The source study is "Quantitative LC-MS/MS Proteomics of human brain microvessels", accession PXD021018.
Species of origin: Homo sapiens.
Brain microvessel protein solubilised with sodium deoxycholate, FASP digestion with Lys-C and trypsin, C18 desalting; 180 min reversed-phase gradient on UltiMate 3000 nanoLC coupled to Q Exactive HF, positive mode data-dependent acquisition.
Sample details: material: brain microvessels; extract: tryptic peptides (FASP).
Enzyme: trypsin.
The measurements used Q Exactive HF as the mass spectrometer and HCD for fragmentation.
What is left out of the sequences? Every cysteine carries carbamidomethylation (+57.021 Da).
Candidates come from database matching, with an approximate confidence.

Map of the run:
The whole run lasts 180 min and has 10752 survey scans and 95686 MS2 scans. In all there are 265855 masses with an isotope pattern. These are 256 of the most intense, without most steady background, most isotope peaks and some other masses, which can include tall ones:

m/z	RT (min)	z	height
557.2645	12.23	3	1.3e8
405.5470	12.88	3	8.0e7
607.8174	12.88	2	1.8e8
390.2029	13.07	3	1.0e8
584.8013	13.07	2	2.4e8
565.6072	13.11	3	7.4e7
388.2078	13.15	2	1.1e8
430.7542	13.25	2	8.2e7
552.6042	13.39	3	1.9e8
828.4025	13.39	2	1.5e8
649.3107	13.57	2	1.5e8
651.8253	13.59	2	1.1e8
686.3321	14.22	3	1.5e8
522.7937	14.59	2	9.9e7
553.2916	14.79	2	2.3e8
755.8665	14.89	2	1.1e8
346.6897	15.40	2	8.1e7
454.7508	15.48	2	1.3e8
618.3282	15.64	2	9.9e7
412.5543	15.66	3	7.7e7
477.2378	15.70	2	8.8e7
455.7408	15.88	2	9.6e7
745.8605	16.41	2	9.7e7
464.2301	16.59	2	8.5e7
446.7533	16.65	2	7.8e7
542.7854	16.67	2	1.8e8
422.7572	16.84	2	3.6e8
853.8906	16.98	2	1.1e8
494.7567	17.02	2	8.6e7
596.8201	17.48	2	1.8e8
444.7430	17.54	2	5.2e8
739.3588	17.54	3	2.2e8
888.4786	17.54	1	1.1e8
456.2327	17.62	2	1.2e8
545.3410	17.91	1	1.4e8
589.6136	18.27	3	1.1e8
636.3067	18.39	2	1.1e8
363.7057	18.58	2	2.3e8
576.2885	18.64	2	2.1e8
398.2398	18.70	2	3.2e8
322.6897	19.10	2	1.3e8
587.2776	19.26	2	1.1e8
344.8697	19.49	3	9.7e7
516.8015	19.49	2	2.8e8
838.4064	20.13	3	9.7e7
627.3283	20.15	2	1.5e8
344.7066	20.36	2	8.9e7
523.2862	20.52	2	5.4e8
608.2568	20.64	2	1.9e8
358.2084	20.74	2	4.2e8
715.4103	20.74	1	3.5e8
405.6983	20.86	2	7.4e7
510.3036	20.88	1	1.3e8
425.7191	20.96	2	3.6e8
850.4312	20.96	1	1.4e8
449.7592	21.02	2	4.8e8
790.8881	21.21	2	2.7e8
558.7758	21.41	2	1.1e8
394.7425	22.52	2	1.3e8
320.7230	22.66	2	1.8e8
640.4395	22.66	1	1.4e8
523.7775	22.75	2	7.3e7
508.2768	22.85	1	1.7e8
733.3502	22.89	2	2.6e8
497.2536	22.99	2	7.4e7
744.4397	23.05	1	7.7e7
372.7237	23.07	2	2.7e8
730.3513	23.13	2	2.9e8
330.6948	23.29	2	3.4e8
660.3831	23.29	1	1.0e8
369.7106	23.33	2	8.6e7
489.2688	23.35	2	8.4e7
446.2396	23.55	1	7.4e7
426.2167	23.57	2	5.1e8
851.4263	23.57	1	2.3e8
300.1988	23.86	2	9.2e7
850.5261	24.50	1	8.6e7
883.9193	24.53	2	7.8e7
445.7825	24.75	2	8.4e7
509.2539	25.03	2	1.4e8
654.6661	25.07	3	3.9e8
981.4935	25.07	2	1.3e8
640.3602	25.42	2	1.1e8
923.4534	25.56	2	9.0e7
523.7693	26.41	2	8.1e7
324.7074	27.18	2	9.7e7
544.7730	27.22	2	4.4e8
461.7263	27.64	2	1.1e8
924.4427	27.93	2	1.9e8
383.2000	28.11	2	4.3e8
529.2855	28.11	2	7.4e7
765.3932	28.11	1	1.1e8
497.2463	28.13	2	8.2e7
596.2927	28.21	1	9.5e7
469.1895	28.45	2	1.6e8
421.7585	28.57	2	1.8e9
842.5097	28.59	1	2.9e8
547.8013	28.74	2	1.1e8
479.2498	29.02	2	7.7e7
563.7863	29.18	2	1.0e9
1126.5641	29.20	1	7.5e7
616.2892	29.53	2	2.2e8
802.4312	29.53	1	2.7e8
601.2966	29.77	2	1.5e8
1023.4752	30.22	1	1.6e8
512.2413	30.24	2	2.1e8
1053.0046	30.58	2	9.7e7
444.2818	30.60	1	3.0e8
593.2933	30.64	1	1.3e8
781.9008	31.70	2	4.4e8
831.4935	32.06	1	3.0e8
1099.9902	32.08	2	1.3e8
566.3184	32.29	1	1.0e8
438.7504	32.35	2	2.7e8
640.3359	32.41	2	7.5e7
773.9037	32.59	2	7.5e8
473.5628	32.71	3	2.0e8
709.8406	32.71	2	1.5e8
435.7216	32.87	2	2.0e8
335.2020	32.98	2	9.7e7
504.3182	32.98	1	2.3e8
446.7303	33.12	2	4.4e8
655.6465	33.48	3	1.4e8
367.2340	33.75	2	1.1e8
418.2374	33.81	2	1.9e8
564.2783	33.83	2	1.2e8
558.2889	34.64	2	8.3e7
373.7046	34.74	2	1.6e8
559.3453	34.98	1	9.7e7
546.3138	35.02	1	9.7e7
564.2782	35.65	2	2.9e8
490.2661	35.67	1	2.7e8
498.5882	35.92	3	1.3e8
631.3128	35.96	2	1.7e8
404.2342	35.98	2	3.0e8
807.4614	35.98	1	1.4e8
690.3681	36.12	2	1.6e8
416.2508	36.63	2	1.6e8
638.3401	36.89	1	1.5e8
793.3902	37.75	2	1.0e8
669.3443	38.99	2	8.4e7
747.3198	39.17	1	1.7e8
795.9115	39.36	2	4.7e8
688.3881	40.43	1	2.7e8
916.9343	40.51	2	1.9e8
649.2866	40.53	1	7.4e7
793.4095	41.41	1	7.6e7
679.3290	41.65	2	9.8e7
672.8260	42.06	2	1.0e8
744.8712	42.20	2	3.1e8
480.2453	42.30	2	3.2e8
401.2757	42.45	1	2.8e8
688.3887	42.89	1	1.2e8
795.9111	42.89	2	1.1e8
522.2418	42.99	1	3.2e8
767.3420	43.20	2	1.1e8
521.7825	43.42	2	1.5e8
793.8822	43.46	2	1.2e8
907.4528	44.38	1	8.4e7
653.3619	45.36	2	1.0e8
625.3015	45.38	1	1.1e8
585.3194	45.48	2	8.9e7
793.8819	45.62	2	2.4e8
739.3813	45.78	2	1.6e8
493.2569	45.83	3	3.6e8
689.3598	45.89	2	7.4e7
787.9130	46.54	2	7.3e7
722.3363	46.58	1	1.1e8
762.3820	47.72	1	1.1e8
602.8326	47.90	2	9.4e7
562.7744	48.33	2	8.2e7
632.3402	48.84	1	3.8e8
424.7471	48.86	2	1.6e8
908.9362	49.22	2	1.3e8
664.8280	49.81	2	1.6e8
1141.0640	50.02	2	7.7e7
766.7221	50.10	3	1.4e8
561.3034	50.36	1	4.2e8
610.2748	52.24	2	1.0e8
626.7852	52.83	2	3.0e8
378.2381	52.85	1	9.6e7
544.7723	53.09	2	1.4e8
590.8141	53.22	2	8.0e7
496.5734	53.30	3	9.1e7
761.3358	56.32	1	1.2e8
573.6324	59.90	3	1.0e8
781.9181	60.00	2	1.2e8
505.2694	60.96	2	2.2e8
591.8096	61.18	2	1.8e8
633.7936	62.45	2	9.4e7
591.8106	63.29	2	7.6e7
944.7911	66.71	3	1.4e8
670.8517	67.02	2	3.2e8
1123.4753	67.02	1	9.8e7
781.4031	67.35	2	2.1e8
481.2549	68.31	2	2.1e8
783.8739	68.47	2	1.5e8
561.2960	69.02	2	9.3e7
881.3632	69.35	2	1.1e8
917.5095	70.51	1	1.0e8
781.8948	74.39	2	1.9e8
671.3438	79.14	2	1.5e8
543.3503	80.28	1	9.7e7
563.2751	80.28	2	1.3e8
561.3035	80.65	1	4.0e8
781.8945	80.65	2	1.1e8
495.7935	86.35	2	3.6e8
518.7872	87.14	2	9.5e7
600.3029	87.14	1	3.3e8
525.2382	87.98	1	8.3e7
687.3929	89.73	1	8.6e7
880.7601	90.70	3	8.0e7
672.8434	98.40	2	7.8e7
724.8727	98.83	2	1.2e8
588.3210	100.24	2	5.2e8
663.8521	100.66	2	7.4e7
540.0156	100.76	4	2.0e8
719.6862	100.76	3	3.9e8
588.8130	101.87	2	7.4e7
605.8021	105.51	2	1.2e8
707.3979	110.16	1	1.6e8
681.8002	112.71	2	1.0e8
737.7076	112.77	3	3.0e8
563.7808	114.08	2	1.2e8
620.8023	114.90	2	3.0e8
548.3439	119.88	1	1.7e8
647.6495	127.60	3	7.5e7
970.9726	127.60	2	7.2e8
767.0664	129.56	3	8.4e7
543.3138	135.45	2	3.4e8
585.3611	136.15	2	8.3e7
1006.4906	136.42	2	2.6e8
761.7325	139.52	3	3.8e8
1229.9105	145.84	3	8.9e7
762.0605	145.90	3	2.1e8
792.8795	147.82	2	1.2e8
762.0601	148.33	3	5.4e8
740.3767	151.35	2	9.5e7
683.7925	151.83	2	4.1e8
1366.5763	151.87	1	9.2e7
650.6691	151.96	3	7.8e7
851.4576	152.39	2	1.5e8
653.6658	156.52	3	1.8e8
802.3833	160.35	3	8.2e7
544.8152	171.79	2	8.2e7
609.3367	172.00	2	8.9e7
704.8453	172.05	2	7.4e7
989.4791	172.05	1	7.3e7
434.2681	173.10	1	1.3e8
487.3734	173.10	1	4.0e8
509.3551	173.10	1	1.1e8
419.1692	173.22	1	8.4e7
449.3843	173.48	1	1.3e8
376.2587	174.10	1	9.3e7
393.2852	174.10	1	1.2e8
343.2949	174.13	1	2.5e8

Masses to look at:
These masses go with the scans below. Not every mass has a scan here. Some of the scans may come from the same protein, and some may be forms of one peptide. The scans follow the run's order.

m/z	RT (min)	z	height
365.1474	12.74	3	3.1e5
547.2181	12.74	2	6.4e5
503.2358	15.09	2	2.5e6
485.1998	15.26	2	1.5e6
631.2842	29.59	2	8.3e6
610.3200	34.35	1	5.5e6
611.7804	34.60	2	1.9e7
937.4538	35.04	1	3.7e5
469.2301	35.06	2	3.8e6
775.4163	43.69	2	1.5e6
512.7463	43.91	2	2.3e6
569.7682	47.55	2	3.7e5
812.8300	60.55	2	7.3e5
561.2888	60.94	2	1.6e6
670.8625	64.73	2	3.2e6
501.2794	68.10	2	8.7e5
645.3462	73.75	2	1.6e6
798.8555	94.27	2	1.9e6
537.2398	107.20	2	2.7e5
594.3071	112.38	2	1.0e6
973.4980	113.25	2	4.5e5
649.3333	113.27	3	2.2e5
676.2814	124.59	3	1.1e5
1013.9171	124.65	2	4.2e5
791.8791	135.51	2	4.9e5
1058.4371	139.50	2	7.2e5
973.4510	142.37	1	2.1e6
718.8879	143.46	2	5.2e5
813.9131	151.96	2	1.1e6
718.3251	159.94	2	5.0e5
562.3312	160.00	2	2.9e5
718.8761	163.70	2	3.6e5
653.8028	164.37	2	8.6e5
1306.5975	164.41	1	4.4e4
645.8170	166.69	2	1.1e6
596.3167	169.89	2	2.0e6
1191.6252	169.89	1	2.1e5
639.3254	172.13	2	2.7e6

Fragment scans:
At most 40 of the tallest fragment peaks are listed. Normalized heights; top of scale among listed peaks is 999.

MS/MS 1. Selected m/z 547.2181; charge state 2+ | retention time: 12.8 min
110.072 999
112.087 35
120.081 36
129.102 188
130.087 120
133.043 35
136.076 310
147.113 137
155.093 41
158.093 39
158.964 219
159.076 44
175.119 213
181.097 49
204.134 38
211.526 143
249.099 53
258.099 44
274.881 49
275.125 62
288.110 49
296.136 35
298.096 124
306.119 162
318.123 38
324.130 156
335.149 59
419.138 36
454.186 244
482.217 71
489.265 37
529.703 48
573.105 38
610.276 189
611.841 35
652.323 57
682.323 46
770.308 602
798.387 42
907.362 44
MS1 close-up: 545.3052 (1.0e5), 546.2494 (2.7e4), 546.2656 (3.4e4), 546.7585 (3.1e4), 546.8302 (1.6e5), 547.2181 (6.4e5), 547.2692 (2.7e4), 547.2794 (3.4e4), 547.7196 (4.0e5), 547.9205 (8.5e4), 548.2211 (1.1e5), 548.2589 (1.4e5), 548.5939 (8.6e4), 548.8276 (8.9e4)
Explained peaks:
  175.119 y1
  335.149 y2
  482.217 y3
  610.276 y4
  770.308 y5
  907.362 y6
  454.186 y6(2+)
  324.130 b3
  158.093 y1-17
  318.123 y2-17
  306.119 b3-18
  298.096 b5-17(2+)
  159.076 a2
  296.136 a3
  110.072 Imm-H
  112.087 Imm-R-17
  120.081 Imm-F
  133.043 Imm-C(cam)
Ranked matches:
1. GEHCQFCR - 99%

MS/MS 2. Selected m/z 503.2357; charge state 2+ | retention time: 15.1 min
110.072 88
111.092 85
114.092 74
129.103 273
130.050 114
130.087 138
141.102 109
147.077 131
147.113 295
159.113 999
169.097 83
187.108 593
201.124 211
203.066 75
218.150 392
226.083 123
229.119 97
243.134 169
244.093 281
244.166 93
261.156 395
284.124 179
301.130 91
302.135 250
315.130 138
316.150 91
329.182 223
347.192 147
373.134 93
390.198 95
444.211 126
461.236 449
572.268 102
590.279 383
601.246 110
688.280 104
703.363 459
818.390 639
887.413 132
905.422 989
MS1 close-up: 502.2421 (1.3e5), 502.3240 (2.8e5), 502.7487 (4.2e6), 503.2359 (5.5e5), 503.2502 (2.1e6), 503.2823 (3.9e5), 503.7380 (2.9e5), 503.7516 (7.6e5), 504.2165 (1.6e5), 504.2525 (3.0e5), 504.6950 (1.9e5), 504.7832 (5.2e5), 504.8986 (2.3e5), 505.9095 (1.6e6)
Explained peaks:
  147.113 y1
  261.156 y2
  329.182 b3
  444.211 b4
  129.103 y1-18
  130.087 y1-17
Ranked matches:
1. TLNDDWNK - 55%

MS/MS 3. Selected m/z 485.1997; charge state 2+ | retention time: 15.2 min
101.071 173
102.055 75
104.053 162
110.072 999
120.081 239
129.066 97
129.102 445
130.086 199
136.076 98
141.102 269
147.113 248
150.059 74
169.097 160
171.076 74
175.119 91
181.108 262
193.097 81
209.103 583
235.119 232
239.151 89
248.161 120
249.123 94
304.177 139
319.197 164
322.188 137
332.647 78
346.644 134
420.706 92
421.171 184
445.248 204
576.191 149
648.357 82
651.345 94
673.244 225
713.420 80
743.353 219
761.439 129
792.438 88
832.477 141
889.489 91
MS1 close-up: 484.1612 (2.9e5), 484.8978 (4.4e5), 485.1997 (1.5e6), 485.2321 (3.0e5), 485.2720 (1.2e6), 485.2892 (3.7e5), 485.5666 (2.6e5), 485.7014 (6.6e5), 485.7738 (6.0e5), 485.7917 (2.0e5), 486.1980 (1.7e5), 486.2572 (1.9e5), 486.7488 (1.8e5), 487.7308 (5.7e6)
Explained peaks:
  150.059 y1
  576.191 y4
  673.244 y5
  421.171 y7(2+)
  129.066 b2
  101.071 a2
  102.055 Imm-E
  104.053 Imm-M
  110.072 Imm-H
Ranked matches:
1. GAPAPHCEM - 70%

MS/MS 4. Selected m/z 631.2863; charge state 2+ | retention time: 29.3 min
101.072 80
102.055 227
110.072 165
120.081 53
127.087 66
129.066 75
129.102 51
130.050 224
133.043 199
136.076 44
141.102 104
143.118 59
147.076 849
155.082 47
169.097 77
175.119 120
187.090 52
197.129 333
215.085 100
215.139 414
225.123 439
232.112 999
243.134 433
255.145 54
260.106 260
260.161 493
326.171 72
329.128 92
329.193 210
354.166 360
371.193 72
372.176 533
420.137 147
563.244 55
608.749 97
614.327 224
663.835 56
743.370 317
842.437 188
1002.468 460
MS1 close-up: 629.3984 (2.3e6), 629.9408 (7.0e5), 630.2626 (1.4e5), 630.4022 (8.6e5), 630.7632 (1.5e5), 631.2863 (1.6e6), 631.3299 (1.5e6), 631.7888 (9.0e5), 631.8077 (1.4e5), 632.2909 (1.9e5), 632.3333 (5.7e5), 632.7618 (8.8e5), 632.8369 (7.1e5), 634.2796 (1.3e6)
Explained peaks:
  175.119 y1
  329.193 y3
  614.327 y6
  743.370 y7
  842.437 y8
  1002.468 y9
  260.106 b2
  420.137 b3
  255.145 y2-17
  133.043 a1
  232.112 a2
  102.055 Imm-E
Ranked matches:
1. CVCVEGVEGPR - 99%

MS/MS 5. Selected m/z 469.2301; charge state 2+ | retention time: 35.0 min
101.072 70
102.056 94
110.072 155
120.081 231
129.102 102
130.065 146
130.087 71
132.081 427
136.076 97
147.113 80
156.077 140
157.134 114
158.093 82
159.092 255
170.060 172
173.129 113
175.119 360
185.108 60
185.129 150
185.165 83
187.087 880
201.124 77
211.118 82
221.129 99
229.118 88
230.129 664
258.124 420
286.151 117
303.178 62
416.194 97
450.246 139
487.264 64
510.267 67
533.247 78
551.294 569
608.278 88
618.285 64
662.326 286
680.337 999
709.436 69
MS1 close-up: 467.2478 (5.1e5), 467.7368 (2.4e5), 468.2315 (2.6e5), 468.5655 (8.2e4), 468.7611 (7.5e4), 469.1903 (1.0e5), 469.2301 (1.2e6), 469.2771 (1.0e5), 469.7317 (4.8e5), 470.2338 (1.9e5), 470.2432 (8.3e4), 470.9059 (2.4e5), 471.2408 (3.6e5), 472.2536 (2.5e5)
Explained peaks:
  175.119 y1
  303.178 y2
  450.246 y3
  551.294 y4
  680.337 y5
  258.124 b2
  158.093 y1-17
  286.151 y2-17
  662.326 y5-18
  230.129 a2
  101.072 Imm-Q
  102.056 Imm-E
  120.081 Imm-F
  159.092 Imm-W
Ranked matches:
1. AWETFQR - 99%

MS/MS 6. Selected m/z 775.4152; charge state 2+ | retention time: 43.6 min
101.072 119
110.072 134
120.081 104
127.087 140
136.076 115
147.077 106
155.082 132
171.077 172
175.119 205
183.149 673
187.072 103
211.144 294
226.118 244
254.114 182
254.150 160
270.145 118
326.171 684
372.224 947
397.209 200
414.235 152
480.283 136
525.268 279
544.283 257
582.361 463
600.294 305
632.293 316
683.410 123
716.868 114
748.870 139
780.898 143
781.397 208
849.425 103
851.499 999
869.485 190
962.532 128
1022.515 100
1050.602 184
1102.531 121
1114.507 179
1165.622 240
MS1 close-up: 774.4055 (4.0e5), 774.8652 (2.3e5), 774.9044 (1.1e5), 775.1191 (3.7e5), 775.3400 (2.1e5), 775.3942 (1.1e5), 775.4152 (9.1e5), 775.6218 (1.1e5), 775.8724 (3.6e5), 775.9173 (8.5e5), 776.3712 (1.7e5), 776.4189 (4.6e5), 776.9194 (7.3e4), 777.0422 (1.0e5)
Explained peaks:
  372.224 y3
  582.361 y5
  683.410 y6
  851.499 y8
  1050.602 y10
  1165.622 y11
  962.532 y9-17
  254.114 b3-18
  147.077 a2
  270.145 internal PAT
  326.171 internal PID
  397.209 internal PIDA
  480.283 internal PATPL
  525.268 internal PIDAQ
  101.072 Imm-Q
Ranked matches:
1. SSPIDAQPATPLPQK - 90%

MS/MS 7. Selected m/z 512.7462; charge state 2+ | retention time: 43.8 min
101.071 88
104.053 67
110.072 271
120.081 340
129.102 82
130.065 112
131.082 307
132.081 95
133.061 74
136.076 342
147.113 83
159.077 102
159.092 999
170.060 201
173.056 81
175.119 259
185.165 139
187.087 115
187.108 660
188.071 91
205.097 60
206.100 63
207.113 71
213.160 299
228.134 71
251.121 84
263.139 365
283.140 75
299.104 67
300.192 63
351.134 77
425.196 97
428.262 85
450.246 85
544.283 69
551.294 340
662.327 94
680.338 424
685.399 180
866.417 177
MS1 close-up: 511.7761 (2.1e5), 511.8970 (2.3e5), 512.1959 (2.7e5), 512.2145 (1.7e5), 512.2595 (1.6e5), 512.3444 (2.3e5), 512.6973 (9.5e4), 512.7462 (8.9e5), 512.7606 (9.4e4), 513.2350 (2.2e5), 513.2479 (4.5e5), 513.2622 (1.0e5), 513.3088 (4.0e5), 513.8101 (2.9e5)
Compared with scan 5, the neutral mass is about 87.03 Da heavier. The peaks in common include that scan's y1, y3, y4 and y5.
Explained peaks:
  175.119 y1
  450.246 y3
  551.294 y4
  680.338 y5
  866.417 y6
  159.077 b2
  662.327 y5-18
  425.196 y6-17(2+)
  131.082 a2
  101.071 Imm-Q
  120.081 Imm-F
  159.092 Imm-W
Ranked matches:
1. SAWETFQR - 99%

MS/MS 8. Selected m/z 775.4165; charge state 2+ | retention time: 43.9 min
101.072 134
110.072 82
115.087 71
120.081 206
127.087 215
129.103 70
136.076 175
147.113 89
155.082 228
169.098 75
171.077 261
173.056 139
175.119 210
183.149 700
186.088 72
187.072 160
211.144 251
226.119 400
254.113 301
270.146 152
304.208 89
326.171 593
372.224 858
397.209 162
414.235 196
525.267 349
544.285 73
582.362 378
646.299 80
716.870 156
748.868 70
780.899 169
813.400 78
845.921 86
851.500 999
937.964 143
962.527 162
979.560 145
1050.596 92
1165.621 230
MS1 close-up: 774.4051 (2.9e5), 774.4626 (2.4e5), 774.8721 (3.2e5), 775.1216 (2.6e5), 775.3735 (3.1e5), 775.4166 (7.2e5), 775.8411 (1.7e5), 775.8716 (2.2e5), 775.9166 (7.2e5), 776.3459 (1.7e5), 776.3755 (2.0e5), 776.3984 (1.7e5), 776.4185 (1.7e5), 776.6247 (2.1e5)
Same precursor as scan 6 and at about the same time. Recurring here: scan 6's y3, y5, y8, y10 and y11.
Explained peaks:
  147.113 y1
  372.224 y3
  582.362 y5
  851.500 y8
  979.560 y9
  1050.596 y10
  1165.621 y11
  129.103 y1-18
  962.527 y9-17
  254.113 b3-18
  270.146 internal PAT
  326.171 internal PID
  397.209 internal PIDA
  525.267 internal PIDAQ
  101.072 Imm-Q
Ranked matches:
1. SSPIDAQPATPLPQK - 99%

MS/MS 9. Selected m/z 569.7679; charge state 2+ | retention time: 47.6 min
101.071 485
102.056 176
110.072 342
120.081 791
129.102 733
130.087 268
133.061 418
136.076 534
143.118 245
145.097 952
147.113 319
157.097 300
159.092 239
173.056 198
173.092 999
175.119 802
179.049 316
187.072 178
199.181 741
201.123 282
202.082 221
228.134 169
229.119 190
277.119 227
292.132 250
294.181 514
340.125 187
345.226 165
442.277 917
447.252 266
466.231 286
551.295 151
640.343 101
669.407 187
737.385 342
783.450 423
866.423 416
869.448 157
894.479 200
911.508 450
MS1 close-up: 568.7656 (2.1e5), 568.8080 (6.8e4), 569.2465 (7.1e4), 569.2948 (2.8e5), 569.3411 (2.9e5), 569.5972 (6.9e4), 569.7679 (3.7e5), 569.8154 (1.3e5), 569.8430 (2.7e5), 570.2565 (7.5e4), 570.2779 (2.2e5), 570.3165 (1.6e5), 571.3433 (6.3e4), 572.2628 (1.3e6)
Compared with scan 7, the neutral mass is about 114.04 Da heavier. Recurring here: scan 7's y1, y4 and y6.
Explained peaks:
  175.119 y1
  551.295 y4
  866.423 y6
  202.082 b2
  101.071 Imm-Q
  102.056 Imm-E
  120.081 Imm-F
  159.092 Imm-W
Ranked matches:
1. NSAWETFQR - 65%

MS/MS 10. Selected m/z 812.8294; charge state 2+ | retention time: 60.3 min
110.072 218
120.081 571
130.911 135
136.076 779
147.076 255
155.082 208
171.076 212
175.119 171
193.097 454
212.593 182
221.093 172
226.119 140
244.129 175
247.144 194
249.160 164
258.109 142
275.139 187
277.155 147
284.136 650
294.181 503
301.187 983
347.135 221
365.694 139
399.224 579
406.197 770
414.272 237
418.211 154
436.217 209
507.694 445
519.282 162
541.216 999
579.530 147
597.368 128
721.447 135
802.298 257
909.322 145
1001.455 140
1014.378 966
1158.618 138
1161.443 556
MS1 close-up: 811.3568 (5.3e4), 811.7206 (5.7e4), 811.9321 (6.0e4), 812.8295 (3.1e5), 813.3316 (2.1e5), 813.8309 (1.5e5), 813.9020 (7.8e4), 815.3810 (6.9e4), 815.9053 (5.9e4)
Explained peaks:
  147.076 y1
  284.136 y2
  541.216 y4
  802.298 y6
  1014.378 y8
  507.694 y8(2+)
  1161.443 y9
  221.093 b2
  347.135 b4-18
  193.097 a2
  226.119 internal SGV-18
  244.129 internal SGV
  247.144 internal VF
  110.072 Imm-H
  120.081 Imm-F
  136.076 Imm-Y
Ranked matches:
1. GYSGVFPDCTPCHQ - 99%

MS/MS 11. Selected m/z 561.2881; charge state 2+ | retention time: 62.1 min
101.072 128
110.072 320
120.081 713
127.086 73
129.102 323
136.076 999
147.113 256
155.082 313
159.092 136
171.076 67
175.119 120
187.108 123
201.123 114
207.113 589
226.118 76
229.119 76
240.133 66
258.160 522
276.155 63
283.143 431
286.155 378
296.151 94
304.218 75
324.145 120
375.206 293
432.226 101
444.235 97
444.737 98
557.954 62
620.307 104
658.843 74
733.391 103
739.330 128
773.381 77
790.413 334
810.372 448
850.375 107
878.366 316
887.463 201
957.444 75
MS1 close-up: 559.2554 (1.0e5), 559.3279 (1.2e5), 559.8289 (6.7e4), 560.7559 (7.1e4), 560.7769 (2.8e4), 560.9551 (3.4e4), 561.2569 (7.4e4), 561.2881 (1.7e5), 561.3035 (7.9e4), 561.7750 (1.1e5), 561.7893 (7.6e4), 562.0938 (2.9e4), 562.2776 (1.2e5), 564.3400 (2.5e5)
Explained peaks:
  147.113 y1
  375.206 y3
  432.226 y4
  620.307 y6
  733.391 y7
  790.413 y8
  887.463 y9
  444.235 y9(2+)
  129.102 y1-18
  773.381 y8-17
  957.444 b10-18
  207.113 a2
  120.081 Imm-F
  444.737 y9(2+) 13C
Ranked matches:
1. SFPGISTGPMK - 99%

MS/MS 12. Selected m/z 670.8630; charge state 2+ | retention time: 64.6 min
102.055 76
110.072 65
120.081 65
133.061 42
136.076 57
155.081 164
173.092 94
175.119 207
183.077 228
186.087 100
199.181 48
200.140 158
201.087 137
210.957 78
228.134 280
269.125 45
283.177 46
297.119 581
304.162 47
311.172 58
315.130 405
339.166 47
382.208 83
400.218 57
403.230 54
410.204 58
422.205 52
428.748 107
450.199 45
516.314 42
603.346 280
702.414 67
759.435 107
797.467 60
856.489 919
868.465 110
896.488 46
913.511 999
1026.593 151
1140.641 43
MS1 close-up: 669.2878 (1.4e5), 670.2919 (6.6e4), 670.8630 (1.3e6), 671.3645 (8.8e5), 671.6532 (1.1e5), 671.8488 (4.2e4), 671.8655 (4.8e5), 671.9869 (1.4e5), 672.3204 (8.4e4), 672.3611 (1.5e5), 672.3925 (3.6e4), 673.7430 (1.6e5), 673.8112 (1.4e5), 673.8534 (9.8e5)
Explained peaks:
  175.119 y1
  304.162 y2
  403.230 y3
  516.314 y4
  603.346 y5
  702.414 y6
  759.435 y7
  856.489 y8
  428.748 y8(2+)
  913.511 y9
  1026.593 y10
  1140.641 y11
  201.087 b2
  315.130 b3
  896.488 y9-17
  183.077 b2-18
  297.119 b3-18
  410.204 b4-18
  102.055 a1
  173.092 a2
  155.081 internal GP
  186.087 internal AN
  200.140 internal NL-28
  228.134 internal NL
  311.172 internal GPGV
  382.208 internal NLGP
Ranked matches:
1. EANLGPGVSIVER - 99%

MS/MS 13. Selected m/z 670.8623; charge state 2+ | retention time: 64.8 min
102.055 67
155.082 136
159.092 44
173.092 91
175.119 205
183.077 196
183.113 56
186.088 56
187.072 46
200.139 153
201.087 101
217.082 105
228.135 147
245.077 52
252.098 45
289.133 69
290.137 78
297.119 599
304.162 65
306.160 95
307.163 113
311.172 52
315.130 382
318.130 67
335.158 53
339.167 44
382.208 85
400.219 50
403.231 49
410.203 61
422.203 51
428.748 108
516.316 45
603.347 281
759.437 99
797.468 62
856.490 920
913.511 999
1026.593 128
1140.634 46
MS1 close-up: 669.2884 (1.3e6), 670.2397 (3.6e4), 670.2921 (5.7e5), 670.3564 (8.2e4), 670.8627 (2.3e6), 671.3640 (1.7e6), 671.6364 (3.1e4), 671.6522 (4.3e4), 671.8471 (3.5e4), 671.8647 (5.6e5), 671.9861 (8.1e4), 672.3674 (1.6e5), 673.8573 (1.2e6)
The same precursor as scan 12 and at about the same time. The peaks in common include scan 12's y4, y5, y7, y8, y8(2+), y9, y10 and y11.
Explained peaks:
  175.119 y1
  304.162 y2
  403.231 y3
  516.316 y4
  603.347 y5
  759.437 y7
  856.490 y8
  428.748 y8(2+)
  913.511 y9
  1026.593 y10
  1140.634 y11
  201.087 b2
  315.130 b3
  183.077 b2-18
  297.119 b3-18
  410.203 b4-18
  102.055 a1
  173.092 a2
  155.082 internal GP
  186.088 internal AN
  200.139 internal NL-28
  228.135 internal NL
  311.172 internal GPGV
  382.208 internal NLGP
Ranked matches:
1. EANLGPGVSIVER - 99%

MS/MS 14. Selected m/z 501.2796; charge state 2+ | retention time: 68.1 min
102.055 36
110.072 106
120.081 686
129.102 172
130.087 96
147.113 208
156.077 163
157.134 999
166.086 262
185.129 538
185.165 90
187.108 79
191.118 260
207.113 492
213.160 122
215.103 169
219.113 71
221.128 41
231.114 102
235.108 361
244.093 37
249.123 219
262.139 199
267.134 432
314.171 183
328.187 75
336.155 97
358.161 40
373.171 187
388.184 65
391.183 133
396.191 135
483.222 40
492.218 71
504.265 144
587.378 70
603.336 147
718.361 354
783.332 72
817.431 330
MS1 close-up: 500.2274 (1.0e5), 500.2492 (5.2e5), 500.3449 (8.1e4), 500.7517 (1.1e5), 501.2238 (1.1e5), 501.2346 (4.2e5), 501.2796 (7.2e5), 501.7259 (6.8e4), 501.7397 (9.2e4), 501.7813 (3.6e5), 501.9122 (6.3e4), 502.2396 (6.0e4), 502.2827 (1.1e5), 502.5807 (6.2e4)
Explained peaks:
  147.113 y1
  262.139 y2
  391.183 y3
  504.265 y4
  603.336 y5
  718.361 y6
  817.431 y7
  185.129 b2
  129.102 y1-18
  130.087 y1-17
  373.171 y3-18
  157.134 a2
  185.165 internal LV-28
  187.108 internal VD-28
  213.160 internal LV
  215.103 internal VD
  314.171 internal VDV
  328.187 internal LVD
  358.161 internal IED
  102.055 Imm-E
Ranked matches:
1. ALVDVIEDK - 60%
2. ALVDVLEDK - 35%

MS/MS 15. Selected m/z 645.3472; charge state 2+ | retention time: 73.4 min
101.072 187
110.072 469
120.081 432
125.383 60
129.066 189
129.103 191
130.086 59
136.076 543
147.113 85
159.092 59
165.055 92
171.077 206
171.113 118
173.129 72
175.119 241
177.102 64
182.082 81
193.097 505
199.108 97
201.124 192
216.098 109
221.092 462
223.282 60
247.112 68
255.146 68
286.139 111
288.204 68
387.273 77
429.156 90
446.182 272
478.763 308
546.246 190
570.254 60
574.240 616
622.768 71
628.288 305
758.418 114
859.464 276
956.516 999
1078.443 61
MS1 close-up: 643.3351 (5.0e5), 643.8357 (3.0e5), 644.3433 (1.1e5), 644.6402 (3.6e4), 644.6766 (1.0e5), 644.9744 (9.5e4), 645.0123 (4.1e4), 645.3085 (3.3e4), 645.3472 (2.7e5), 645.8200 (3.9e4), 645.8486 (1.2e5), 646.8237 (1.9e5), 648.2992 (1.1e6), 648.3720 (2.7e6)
Explained peaks:
  175.119 y1
  288.204 y2
  387.273 y3
  758.418 y6
  859.464 y7
  956.516 y8
  478.763 y8(2+)
  221.092 b2
  193.097 a2
  171.113 internal PT-28
  199.108 internal PT
  570.254 internal PTQQD
  101.072 Imm-Q
  136.076 Imm-Y
Ranked matches:
1. GYLPTQQDVLR - 99%

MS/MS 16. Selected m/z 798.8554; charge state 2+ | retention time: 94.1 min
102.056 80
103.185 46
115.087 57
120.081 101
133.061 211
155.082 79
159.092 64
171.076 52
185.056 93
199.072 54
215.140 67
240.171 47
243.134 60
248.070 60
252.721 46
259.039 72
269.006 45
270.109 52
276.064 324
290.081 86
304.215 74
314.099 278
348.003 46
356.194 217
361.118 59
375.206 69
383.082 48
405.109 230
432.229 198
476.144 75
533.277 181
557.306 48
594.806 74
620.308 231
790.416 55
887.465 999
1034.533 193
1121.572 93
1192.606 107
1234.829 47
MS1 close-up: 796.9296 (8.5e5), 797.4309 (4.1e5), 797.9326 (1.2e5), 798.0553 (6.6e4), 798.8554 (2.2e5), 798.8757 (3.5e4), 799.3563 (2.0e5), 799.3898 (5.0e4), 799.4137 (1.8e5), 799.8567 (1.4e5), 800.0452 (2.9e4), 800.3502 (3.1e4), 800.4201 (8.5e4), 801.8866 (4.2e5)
Against scan 11, the neutral mass is about 475.13 Da heavier. Shared peaks include that scan's y3, y4, y6, y8 and y9.
Explained peaks:
  375.206 y3
  432.229 y4
  533.277 y5
  620.308 y6
  790.416 y8
  887.465 y9
  1034.533 y10
  1121.572 y11
  1192.606 y12
  276.064 b2
  405.109 b3
  476.144 b4
  248.070 a2
  155.082 internal PG
  290.081 internal CE
  361.118 internal CEA
  102.056 Imm-E
  120.081 Imm-F
Ranked matches:
1. DCEASFPGISTGPMK - 99%

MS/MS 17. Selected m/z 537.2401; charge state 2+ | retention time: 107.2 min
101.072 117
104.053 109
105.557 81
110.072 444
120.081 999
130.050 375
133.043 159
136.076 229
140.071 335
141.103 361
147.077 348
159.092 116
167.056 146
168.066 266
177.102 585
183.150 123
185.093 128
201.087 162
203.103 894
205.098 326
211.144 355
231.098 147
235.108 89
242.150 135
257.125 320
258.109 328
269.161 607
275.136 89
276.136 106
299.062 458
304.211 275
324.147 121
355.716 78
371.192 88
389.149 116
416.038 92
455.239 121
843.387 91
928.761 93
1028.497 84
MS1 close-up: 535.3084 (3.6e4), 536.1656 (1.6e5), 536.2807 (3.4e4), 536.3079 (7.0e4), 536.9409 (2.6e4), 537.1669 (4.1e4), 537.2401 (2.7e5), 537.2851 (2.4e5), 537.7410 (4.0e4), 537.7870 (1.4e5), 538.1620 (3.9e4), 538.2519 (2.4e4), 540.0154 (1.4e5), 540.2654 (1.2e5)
Explained peaks:
  269.161 y2
  455.239 y3
  843.387 y6
  231.098 b2
  203.103 a2
  389.149 internal CDL
  110.072 Imm-H
  133.043 Imm-C(cam)
  159.092 Imm-W
Ranked matches:
1. TECDLWHL - 35%

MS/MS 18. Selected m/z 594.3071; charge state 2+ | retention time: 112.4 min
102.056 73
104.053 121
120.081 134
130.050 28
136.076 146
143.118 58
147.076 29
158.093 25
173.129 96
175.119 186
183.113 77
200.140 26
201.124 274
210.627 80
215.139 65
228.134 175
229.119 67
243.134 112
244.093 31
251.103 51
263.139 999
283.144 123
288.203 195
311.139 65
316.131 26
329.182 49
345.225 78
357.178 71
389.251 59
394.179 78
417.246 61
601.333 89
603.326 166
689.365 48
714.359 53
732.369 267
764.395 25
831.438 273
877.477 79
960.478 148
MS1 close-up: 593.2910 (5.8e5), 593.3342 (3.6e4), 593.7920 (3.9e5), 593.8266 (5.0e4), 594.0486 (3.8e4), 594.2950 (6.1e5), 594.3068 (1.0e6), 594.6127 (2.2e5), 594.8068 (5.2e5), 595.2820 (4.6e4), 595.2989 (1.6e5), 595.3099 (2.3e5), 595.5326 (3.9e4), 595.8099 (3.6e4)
Explained peaks:
  175.119 y1
  288.203 y2
  417.246 y3
  603.326 y4
  732.369 y5
  831.438 y6
  960.478 y7
  228.134 b3
  357.178 b4
  158.093 y1-17
  714.359 y5-18
  200.140 a3
  329.182 a4
  102.056 Imm-E
Ranked matches:
1. GGLEVEWELR - 99%

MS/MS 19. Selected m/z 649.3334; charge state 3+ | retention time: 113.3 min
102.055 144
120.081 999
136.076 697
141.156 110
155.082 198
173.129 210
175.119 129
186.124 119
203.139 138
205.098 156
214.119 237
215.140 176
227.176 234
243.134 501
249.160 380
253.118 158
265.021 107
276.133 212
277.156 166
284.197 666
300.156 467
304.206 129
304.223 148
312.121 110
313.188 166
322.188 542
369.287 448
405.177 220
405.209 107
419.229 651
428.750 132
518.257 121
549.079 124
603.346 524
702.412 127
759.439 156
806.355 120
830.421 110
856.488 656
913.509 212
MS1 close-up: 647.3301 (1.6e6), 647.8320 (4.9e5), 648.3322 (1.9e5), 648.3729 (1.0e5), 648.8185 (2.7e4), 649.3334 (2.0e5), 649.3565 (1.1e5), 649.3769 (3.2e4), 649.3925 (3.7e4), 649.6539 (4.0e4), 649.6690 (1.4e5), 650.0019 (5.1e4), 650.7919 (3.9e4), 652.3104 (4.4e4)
Relative to scan 12, this peptide measures about 605.27 Da heavier. Shared peaks include scan 12's y1, y5, y6, y7, y8, y8(2+) and y9. Shifted by that mass: scan 12's b2 to 806.355 (b7 here).
Explained peaks:
  175.119 y1
  603.346 y5
  702.412 y6
  759.439 y7
  856.488 y8
  428.750 y8(2+)
  913.509 y9
  277.156 b2
  806.355 b7
  249.160 a2
  102.055 Imm-E
  136.076 Imm-Y
Ranked matches:
1. LYEAEEANLGPGVSIVER - 90%

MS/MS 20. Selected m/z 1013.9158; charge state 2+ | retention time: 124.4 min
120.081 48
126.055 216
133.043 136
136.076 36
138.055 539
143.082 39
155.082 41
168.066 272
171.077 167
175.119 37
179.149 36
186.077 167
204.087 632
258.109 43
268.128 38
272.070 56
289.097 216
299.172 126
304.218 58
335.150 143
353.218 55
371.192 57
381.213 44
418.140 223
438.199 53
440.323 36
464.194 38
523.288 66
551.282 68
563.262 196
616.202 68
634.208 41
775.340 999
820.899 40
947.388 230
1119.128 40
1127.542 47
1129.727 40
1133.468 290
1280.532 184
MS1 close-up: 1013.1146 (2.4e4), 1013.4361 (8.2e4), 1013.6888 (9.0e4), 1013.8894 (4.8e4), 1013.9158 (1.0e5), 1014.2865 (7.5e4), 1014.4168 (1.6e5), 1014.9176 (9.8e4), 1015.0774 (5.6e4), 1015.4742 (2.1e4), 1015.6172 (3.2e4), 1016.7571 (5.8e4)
Explained peaks:
  175.119 y1
  335.150 y2
  464.194 y3
  563.262 y4
  775.340 y6
  947.388 y8
  1133.468 y9
  1280.532 y10
  634.208 b5
  616.202 b5-18
  371.192 internal QEL
  418.140 internal ECQ
  120.081 Imm-F
  133.043 Imm-C(cam)
Ranked matches:
1. SECQELFWGDPDVECR - 99%

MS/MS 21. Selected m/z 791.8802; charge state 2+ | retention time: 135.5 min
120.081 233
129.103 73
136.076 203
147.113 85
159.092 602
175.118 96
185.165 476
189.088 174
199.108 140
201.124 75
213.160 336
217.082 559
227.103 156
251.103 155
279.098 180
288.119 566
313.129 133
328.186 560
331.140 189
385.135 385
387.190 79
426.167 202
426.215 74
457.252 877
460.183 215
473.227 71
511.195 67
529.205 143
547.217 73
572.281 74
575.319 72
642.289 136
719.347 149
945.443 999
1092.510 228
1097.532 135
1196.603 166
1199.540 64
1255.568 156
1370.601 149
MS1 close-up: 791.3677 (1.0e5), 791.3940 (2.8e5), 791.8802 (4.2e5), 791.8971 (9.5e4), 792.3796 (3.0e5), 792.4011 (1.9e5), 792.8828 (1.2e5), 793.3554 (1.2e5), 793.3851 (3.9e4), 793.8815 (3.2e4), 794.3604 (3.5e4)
Explained peaks:
  175.118 y1
  457.252 y4
  572.281 y5
  719.347 y6
  945.443 y8
  473.227 y8(2+)
  1092.510 y9
  1255.568 y10
  1370.601 y11
  213.160 b2
  328.186 b3
  185.165 a2
  199.108 internal PE-28
  227.103 internal PE
  251.103 internal DY-28
  279.098 internal DY
  426.167 internal DYF
  120.081 Imm-F
  136.076 Imm-Y
Ranked matches:
1. LVDYFPEFDGPQR - 99%

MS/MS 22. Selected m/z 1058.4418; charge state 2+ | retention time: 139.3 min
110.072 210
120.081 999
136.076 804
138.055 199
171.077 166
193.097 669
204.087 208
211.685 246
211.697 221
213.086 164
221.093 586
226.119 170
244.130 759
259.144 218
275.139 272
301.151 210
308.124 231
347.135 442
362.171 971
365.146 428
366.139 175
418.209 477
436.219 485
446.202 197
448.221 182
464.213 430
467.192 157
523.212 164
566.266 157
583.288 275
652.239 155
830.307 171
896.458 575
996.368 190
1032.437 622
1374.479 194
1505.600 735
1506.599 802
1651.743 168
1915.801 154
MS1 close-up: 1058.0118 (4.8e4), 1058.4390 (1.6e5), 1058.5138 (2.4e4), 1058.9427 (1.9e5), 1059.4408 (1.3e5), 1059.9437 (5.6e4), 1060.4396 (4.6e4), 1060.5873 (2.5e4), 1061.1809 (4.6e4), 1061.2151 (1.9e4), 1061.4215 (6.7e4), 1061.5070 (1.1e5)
Against scan 10, the neutral mass is about 491.22 Da heavier. Recurring here: that scan's b2. Shifted by that mass: scan 10's y4 to 1032.437 (y8 here), y8 to 1505.600 (y12 here).
Explained peaks:
  1032.437 y8
  1505.600 y12
  221.093 b2
  308.124 b3
  365.146 b4
  464.213 b5
  347.135 b4-18
  446.202 b5-18
  193.097 a2
  436.219 a5
  213.086 internal PD
  226.119 internal SGV-18
  244.130 internal SGV
  523.212 internal PCHQ
  830.307 internal PCHQCF
  110.072 Imm-H
  120.081 Imm-F
  136.076 Imm-Y
  1506.599 y12 13C
Ranked matches:
1. GYSGVFPDCTPCHQCFAL - 90%

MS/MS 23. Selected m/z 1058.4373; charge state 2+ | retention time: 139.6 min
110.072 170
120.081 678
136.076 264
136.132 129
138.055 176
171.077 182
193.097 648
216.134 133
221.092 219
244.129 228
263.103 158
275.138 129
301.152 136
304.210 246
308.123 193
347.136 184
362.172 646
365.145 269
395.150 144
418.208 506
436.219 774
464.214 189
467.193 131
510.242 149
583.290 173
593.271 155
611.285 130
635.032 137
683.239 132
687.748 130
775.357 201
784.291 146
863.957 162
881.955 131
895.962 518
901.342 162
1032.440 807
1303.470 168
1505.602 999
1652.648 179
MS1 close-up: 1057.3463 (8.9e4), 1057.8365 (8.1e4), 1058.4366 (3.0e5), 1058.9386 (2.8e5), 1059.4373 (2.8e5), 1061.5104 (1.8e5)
Same precursor as scan 22 and at about the same time. The peaks in common include that scan's b2, b3, b4, b5, y8 and y12.
Explained peaks:
  510.242 y4
  775.357 y6
  1032.440 y8
  1505.602 y12
  1652.648 y13
  221.092 b2
  308.123 b3
  365.145 b4
  464.214 b5
  611.285 b6
  347.136 b4-18
  593.271 b6-18
  193.097 a2
  436.219 a5
  583.290 a6
  244.129 internal SGV
  395.150 internal PCH
  683.239 internal PCHQC
  110.072 Imm-H
  120.081 Imm-F
  136.076 Imm-Y
Ranked matches:
1. GYSGVFPDCTPCHQCFAL - 90%

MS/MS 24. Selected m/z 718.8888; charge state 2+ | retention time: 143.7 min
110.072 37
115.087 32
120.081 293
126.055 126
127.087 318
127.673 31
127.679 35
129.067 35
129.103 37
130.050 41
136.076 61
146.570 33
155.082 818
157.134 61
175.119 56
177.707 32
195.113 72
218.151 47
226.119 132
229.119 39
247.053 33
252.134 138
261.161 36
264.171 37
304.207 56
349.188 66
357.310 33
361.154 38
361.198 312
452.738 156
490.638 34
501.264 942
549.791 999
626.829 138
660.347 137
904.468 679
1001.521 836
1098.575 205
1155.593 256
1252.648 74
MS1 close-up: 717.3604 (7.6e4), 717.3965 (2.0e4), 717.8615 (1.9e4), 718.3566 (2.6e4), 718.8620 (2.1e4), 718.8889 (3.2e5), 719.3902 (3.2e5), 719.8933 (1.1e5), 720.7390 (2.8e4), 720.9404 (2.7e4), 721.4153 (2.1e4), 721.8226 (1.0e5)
Explained peaks:
  175.119 y1
  361.198 y2
  660.347 y5
  904.468 y7
  452.738 y7(2+)
  1001.521 y8
  501.264 y8(2+)
  1098.575 y9
  549.791 y9(2+)
  1155.593 y10
  1252.648 y11
  626.829 y11(2+)
  264.171 b3-18
  157.134 a2
  127.087 internal PG-28
  155.082 internal PG
  195.113 internal PP
  226.119 internal APG
  252.134 internal PGP
  349.188 internal PGPP
  120.081 Imm-F
Ranked matches:
1. LAPGPPPFGLEWR - 99%

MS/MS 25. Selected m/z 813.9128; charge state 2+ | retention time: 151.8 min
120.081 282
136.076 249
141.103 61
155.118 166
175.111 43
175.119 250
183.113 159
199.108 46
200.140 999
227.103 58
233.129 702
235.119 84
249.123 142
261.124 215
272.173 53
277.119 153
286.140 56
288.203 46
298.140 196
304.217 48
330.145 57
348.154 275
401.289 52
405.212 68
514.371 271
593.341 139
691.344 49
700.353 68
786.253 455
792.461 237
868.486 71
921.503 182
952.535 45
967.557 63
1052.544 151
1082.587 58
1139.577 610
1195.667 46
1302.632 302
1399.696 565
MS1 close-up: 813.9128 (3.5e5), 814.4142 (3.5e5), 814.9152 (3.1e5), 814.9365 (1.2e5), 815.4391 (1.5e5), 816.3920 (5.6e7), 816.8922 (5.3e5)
Explained peaks:
  175.119 y1
  288.203 y2
  401.289 y3
  514.371 y4
  792.461 y6
  921.503 y7
  1052.544 y8
  1139.577 y9
  1302.632 y10
  1399.696 y11
  700.353 y11(2+)
  691.344 y11-18(2+)
  200.140 a2
  233.129 internal PY-28
  261.124 internal PY
  330.145 internal PYS-18
  348.154 internal PYS
  136.076 Imm-Y
Ranked matches:
1. NIPYSMEYDILIR - 99%

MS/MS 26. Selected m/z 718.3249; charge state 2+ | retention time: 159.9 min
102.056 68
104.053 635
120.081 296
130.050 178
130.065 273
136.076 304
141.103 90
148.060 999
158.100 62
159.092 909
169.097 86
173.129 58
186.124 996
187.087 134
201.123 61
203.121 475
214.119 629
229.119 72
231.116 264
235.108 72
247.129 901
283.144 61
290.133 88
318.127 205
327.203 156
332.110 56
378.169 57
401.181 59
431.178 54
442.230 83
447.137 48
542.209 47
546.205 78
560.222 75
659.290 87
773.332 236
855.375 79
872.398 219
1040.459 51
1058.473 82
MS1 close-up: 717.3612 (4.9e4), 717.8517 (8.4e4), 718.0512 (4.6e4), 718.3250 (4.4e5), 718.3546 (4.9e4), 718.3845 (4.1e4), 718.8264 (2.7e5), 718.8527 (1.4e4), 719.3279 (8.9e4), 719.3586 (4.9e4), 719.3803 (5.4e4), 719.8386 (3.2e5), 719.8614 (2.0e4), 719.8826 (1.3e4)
Explained peaks:
  148.060 y1
  247.129 y2
  378.169 y3
  214.119 b2
  327.203 b3
  442.230 b4
  773.332 b7
  872.398 b8
  1058.473 b9
  130.050 y1-18
  229.119 y2-18
  855.375 b8-17
  1040.459 b9-18
  186.124 a2
  203.121 internal MV-28
  231.116 internal MV
  290.133 internal WM-28
  318.127 internal WM
  332.110 internal DSE
  401.181 internal DVW
  431.178 internal SEDV
  447.137 internal DSED
  102.056 Imm-E
  104.053 Imm-M
  159.092 Imm-W
Ranked matches:
1. NVLDSEDVWMVE - 99%

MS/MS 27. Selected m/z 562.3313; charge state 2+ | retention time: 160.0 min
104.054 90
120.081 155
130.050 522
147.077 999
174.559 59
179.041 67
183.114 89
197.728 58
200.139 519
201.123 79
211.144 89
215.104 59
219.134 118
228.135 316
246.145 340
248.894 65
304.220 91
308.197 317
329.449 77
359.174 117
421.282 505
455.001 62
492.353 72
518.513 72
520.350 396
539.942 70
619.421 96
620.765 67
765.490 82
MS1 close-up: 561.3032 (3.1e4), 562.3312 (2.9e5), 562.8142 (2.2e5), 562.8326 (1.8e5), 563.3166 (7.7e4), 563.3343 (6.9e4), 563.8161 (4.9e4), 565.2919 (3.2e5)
Explained peaks:
  147.077 y1
  246.145 y2
  765.490 y7
  228.135 b2
  359.174 b3
  130.050 y1-17
  200.139 a2
  211.144 internal PL
  308.197 internal PPL
  421.282 internal PPLL
  520.350 internal PPLLV
  619.421 internal PPLLVV
  104.054 Imm-M
Ranked matches:
1. NLMPPLLVVQ - 70%

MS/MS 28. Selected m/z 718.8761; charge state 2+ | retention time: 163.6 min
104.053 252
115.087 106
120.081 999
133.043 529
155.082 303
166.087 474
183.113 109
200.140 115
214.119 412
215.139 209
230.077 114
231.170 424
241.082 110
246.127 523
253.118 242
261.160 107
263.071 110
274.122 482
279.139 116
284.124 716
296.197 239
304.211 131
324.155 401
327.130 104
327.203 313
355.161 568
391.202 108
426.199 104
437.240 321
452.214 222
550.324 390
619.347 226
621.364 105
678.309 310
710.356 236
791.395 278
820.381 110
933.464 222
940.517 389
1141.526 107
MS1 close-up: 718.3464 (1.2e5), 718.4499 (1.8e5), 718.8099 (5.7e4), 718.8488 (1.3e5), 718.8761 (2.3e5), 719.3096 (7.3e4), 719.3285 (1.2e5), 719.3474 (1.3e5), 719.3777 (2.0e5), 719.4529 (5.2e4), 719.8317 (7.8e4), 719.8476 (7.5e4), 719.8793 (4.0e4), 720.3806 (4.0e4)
Explained peaks:
  231.170 y2
  391.202 y3
  940.517 y8
  426.199 b5
  820.381 b9
  933.464 b10
  115.087 a2
  710.356 parent-17(2+)
  133.043 Imm-C(cam)
Ranked matches:
1. AAPGEAPPELLCLV - 90%

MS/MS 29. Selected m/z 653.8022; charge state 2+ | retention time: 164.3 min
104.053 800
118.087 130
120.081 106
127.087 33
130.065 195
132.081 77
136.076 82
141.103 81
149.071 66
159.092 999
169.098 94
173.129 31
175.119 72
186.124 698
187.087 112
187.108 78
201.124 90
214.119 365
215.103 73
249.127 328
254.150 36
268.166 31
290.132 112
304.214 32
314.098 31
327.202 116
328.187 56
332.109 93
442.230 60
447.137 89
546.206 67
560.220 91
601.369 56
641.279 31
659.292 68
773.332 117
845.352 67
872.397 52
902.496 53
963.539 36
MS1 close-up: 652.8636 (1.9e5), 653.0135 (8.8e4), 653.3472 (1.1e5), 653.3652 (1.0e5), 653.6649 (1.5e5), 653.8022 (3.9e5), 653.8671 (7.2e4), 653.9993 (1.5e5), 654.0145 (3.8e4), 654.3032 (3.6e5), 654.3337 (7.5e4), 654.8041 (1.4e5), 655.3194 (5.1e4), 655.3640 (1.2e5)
Compared with scan 26, the neutral mass is about 129.05 Da lighter. Recurring here: scan 26's b2, b3, b4, b7 and b8. Moved by the same mass: scan 26's y2 to 118.087 (y1 here), y3 to 249.127 (y2 here).
Explained peaks:
  118.087 y1
  249.127 y2
  214.119 b2
  327.202 b3
  442.230 b4
  773.332 b7
  872.397 b8
  641.279 b6-17
  186.124 a2
  187.108 internal DV-28
  215.103 internal DV
  314.098 internal DSE-18
  328.187 internal VLD
  332.109 internal DSE
  447.137 internal DSED
  104.053 Imm-M
  159.092 Imm-W
Ranked matches:
1. NVLDSEDVWMV - 99%

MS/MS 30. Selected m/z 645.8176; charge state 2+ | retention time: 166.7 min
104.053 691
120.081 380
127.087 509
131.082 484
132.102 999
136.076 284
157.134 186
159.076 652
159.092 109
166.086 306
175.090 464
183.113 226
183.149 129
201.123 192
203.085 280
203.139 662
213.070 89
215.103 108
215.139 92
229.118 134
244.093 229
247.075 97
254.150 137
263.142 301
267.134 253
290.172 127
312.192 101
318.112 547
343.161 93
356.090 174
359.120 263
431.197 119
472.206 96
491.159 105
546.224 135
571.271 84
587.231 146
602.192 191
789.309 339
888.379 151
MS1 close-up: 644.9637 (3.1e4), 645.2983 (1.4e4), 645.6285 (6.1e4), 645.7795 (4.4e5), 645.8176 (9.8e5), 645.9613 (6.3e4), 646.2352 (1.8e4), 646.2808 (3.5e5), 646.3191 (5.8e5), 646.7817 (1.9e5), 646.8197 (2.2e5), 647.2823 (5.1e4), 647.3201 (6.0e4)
Explained peaks:
  132.102 y1
  203.139 y2
  290.172 y3
  203.085 b2
  318.112 b3
  431.197 b4
  546.224 b5
  789.309 b7
  888.379 b8
  175.090 a2
  131.082 internal SA-28
  159.076 internal SA
  183.113 internal LS-18
  201.123 internal LS
  215.103 internal DV
  229.118 internal DL
  244.093 internal DQ
  247.075 internal MD
  343.161 internal QDV
  359.120 internal DQD
  472.206 internal DLDQ
  104.053 Imm-M
Ranked matches:
1. AMDLDQDVLSAL - 99%

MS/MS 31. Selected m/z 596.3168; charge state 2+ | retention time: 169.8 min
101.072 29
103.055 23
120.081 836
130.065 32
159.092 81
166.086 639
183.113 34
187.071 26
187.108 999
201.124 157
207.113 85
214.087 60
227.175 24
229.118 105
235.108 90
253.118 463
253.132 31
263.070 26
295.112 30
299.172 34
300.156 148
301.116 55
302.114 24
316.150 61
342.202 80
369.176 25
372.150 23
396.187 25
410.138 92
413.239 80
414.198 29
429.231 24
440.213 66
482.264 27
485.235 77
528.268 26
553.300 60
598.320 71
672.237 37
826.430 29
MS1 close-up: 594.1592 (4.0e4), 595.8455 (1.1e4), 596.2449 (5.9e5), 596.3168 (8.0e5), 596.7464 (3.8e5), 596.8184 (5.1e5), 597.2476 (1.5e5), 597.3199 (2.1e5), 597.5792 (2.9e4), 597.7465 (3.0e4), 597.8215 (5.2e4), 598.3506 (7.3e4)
Explained peaks:
  166.086 y1
  253.118 y2
  299.172 b3
  414.198 b4
  485.235 b5
  598.320 b6
  826.430 b8
  235.108 y2-18
  396.187 b4-18
  183.113 internal LS-18
  187.071 internal DA
  201.124 internal LS
  227.175 internal LL
  229.118 internal LD
  300.156 internal DAL
  301.116 internal GQD
  316.150 internal DLS
  342.202 internal LLD
  372.150 internal GQDA
  413.239 internal DALL
  101.072 Imm-Q
  120.081 Imm-F
Ranked matches:
1. LGQDALLDLSF - 99%

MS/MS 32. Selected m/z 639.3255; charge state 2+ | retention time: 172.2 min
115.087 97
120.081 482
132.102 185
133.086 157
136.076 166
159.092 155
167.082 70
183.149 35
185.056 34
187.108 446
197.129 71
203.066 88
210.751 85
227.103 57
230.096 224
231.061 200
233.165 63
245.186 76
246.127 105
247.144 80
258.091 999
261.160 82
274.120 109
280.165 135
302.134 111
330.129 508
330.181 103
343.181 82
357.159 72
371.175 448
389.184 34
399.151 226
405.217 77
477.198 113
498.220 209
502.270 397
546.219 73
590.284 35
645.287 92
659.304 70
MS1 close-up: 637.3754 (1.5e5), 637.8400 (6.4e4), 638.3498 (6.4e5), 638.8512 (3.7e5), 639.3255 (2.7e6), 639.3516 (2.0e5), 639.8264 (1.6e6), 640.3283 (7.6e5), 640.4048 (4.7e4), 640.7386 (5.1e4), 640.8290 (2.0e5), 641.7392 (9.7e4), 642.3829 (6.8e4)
Explained peaks:
  132.102 y1
  245.186 y2
  405.217 y3
  502.270 y4
  231.061 b2
  330.129 b3
  477.198 b4
  590.284 b5
  659.304 b6-18
  203.066 a2
  302.134 a3
  357.159 internal VPC
  371.175 internal PCI
  120.081 Imm-F
Ranked matches:
1. DDVFLSVPCIL - 99%

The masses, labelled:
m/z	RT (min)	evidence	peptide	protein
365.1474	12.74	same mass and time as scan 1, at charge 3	GEHCQFCR	LAMB1
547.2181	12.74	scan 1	GEHCQFCR	LAMB1
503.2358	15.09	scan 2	TLNDDWNK (uncertain)	SYNJ1, if the peptide is right
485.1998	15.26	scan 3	GAPAPHCEM (uncertain)	TAPBP, if the peptide is right
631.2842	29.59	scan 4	CVCVEGVEGPR	LAMB1
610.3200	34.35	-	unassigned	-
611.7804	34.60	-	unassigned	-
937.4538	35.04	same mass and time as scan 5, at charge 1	AWETFQR	LAMB1
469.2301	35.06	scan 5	AWETFQR	LAMB1
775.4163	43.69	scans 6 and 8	SSPIDAQPATPLPQK	SYNJ1
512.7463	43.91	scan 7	SAWETFQR	LAMB1
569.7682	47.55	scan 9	NSAWETFQR (uncertain)	LAMB1, if the peptide is right
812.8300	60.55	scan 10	GYSGVFPDCTPCHQ	LAMB1
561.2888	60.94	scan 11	SFPGISTGPMK	LAMB1
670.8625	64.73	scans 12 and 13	EANLGPGVSIVER	LAMB1
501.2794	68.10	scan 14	ALVDVIEDK (I or L uncertain)	LDHA (or a close relative)
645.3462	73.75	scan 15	GYLPTQQDVLR	GNA11
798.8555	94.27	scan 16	DCEASFPGISTGPMK	LAMB1
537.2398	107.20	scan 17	TECDLWHL (only a guess)	DENND3, if the peptide is right
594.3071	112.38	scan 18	GGLEVEWELR	TAPBP
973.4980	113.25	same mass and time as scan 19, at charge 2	LYEAEEANLGPGVSIVER	LAMB1
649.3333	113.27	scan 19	LYEAEEANLGPGVSIVER	LAMB1
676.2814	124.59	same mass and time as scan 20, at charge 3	SECQELFWGDPDVECR	LAMB1
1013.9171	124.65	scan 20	SECQELFWGDPDVECR	LAMB1
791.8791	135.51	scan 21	LVDYFPEFDGPQR	GNA11
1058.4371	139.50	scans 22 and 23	GYSGVFPDCTPCHQCFAL	LAMB1
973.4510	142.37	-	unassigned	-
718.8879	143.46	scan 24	LAPGPPPFGLEWR	TAPBP
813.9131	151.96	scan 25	NIPYSMEYDILIR	LAMB1
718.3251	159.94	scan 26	NVLDSEDVWMVE	PDIA6
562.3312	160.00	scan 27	NLMPPLLVVQ (uncertain)	VPS11, if the peptide is right
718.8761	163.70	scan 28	AAPGEAPPELLCLV	TAPBP
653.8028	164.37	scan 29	NVLDSEDVWMV	PDIA6
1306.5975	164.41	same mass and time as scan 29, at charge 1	NVLDSEDVWMV	PDIA6
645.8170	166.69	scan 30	AMDLDQDVLSAL	LAMB1
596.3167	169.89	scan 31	LGQDALLDLSF	TAPBP
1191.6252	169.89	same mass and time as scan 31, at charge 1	LGQDALLDLSF	TAPBP
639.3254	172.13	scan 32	DDVFLSVPCIL	LDHA

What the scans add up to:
- Scans 1, 4, 5, 7, 10, 11, 12, 13, 16, 19, 20, 22, 23, 25 and 30: 13 peptides of Laminin subunit beta-1 (LAMB1, P07942). These scans cover residues 169-183, 556-573, 603-615, 729-736, 1006-1013, 1115-1130, 1151-1161, 1168-1185 and 1444-1455 of its 1786 residues. Scan 9 may belong here too.
- Scans 14 and 32: 2 peptides of L-lactate dehydrogenase A chain (LDHA, P00338). These scans cover residues 49-57 and 285-295 of its 332 residues. 1 of the peptides could also come from a close relative.
- Scans 15 and 21: 2 peptides of Guanine nucleotide-binding protein subunit alpha-11 (GNA11, P29992). These scans cover residues 171-181 and 288-300 of its 359 residues.
- Scans 18, 24, 28 and 31: 4 peptides of Tapasin (TAPBP, O15533). These scans cover residues 172-182, 195-207, 304-317 and 324-333 of its 448 residues. Scan 3 may belong here too.
- Scans 26 and 29: 2 peptides of Protein disulfide-isomerase A6 (PDIA6, Q15084). These scans cover residues 173-184 of its 440 residues.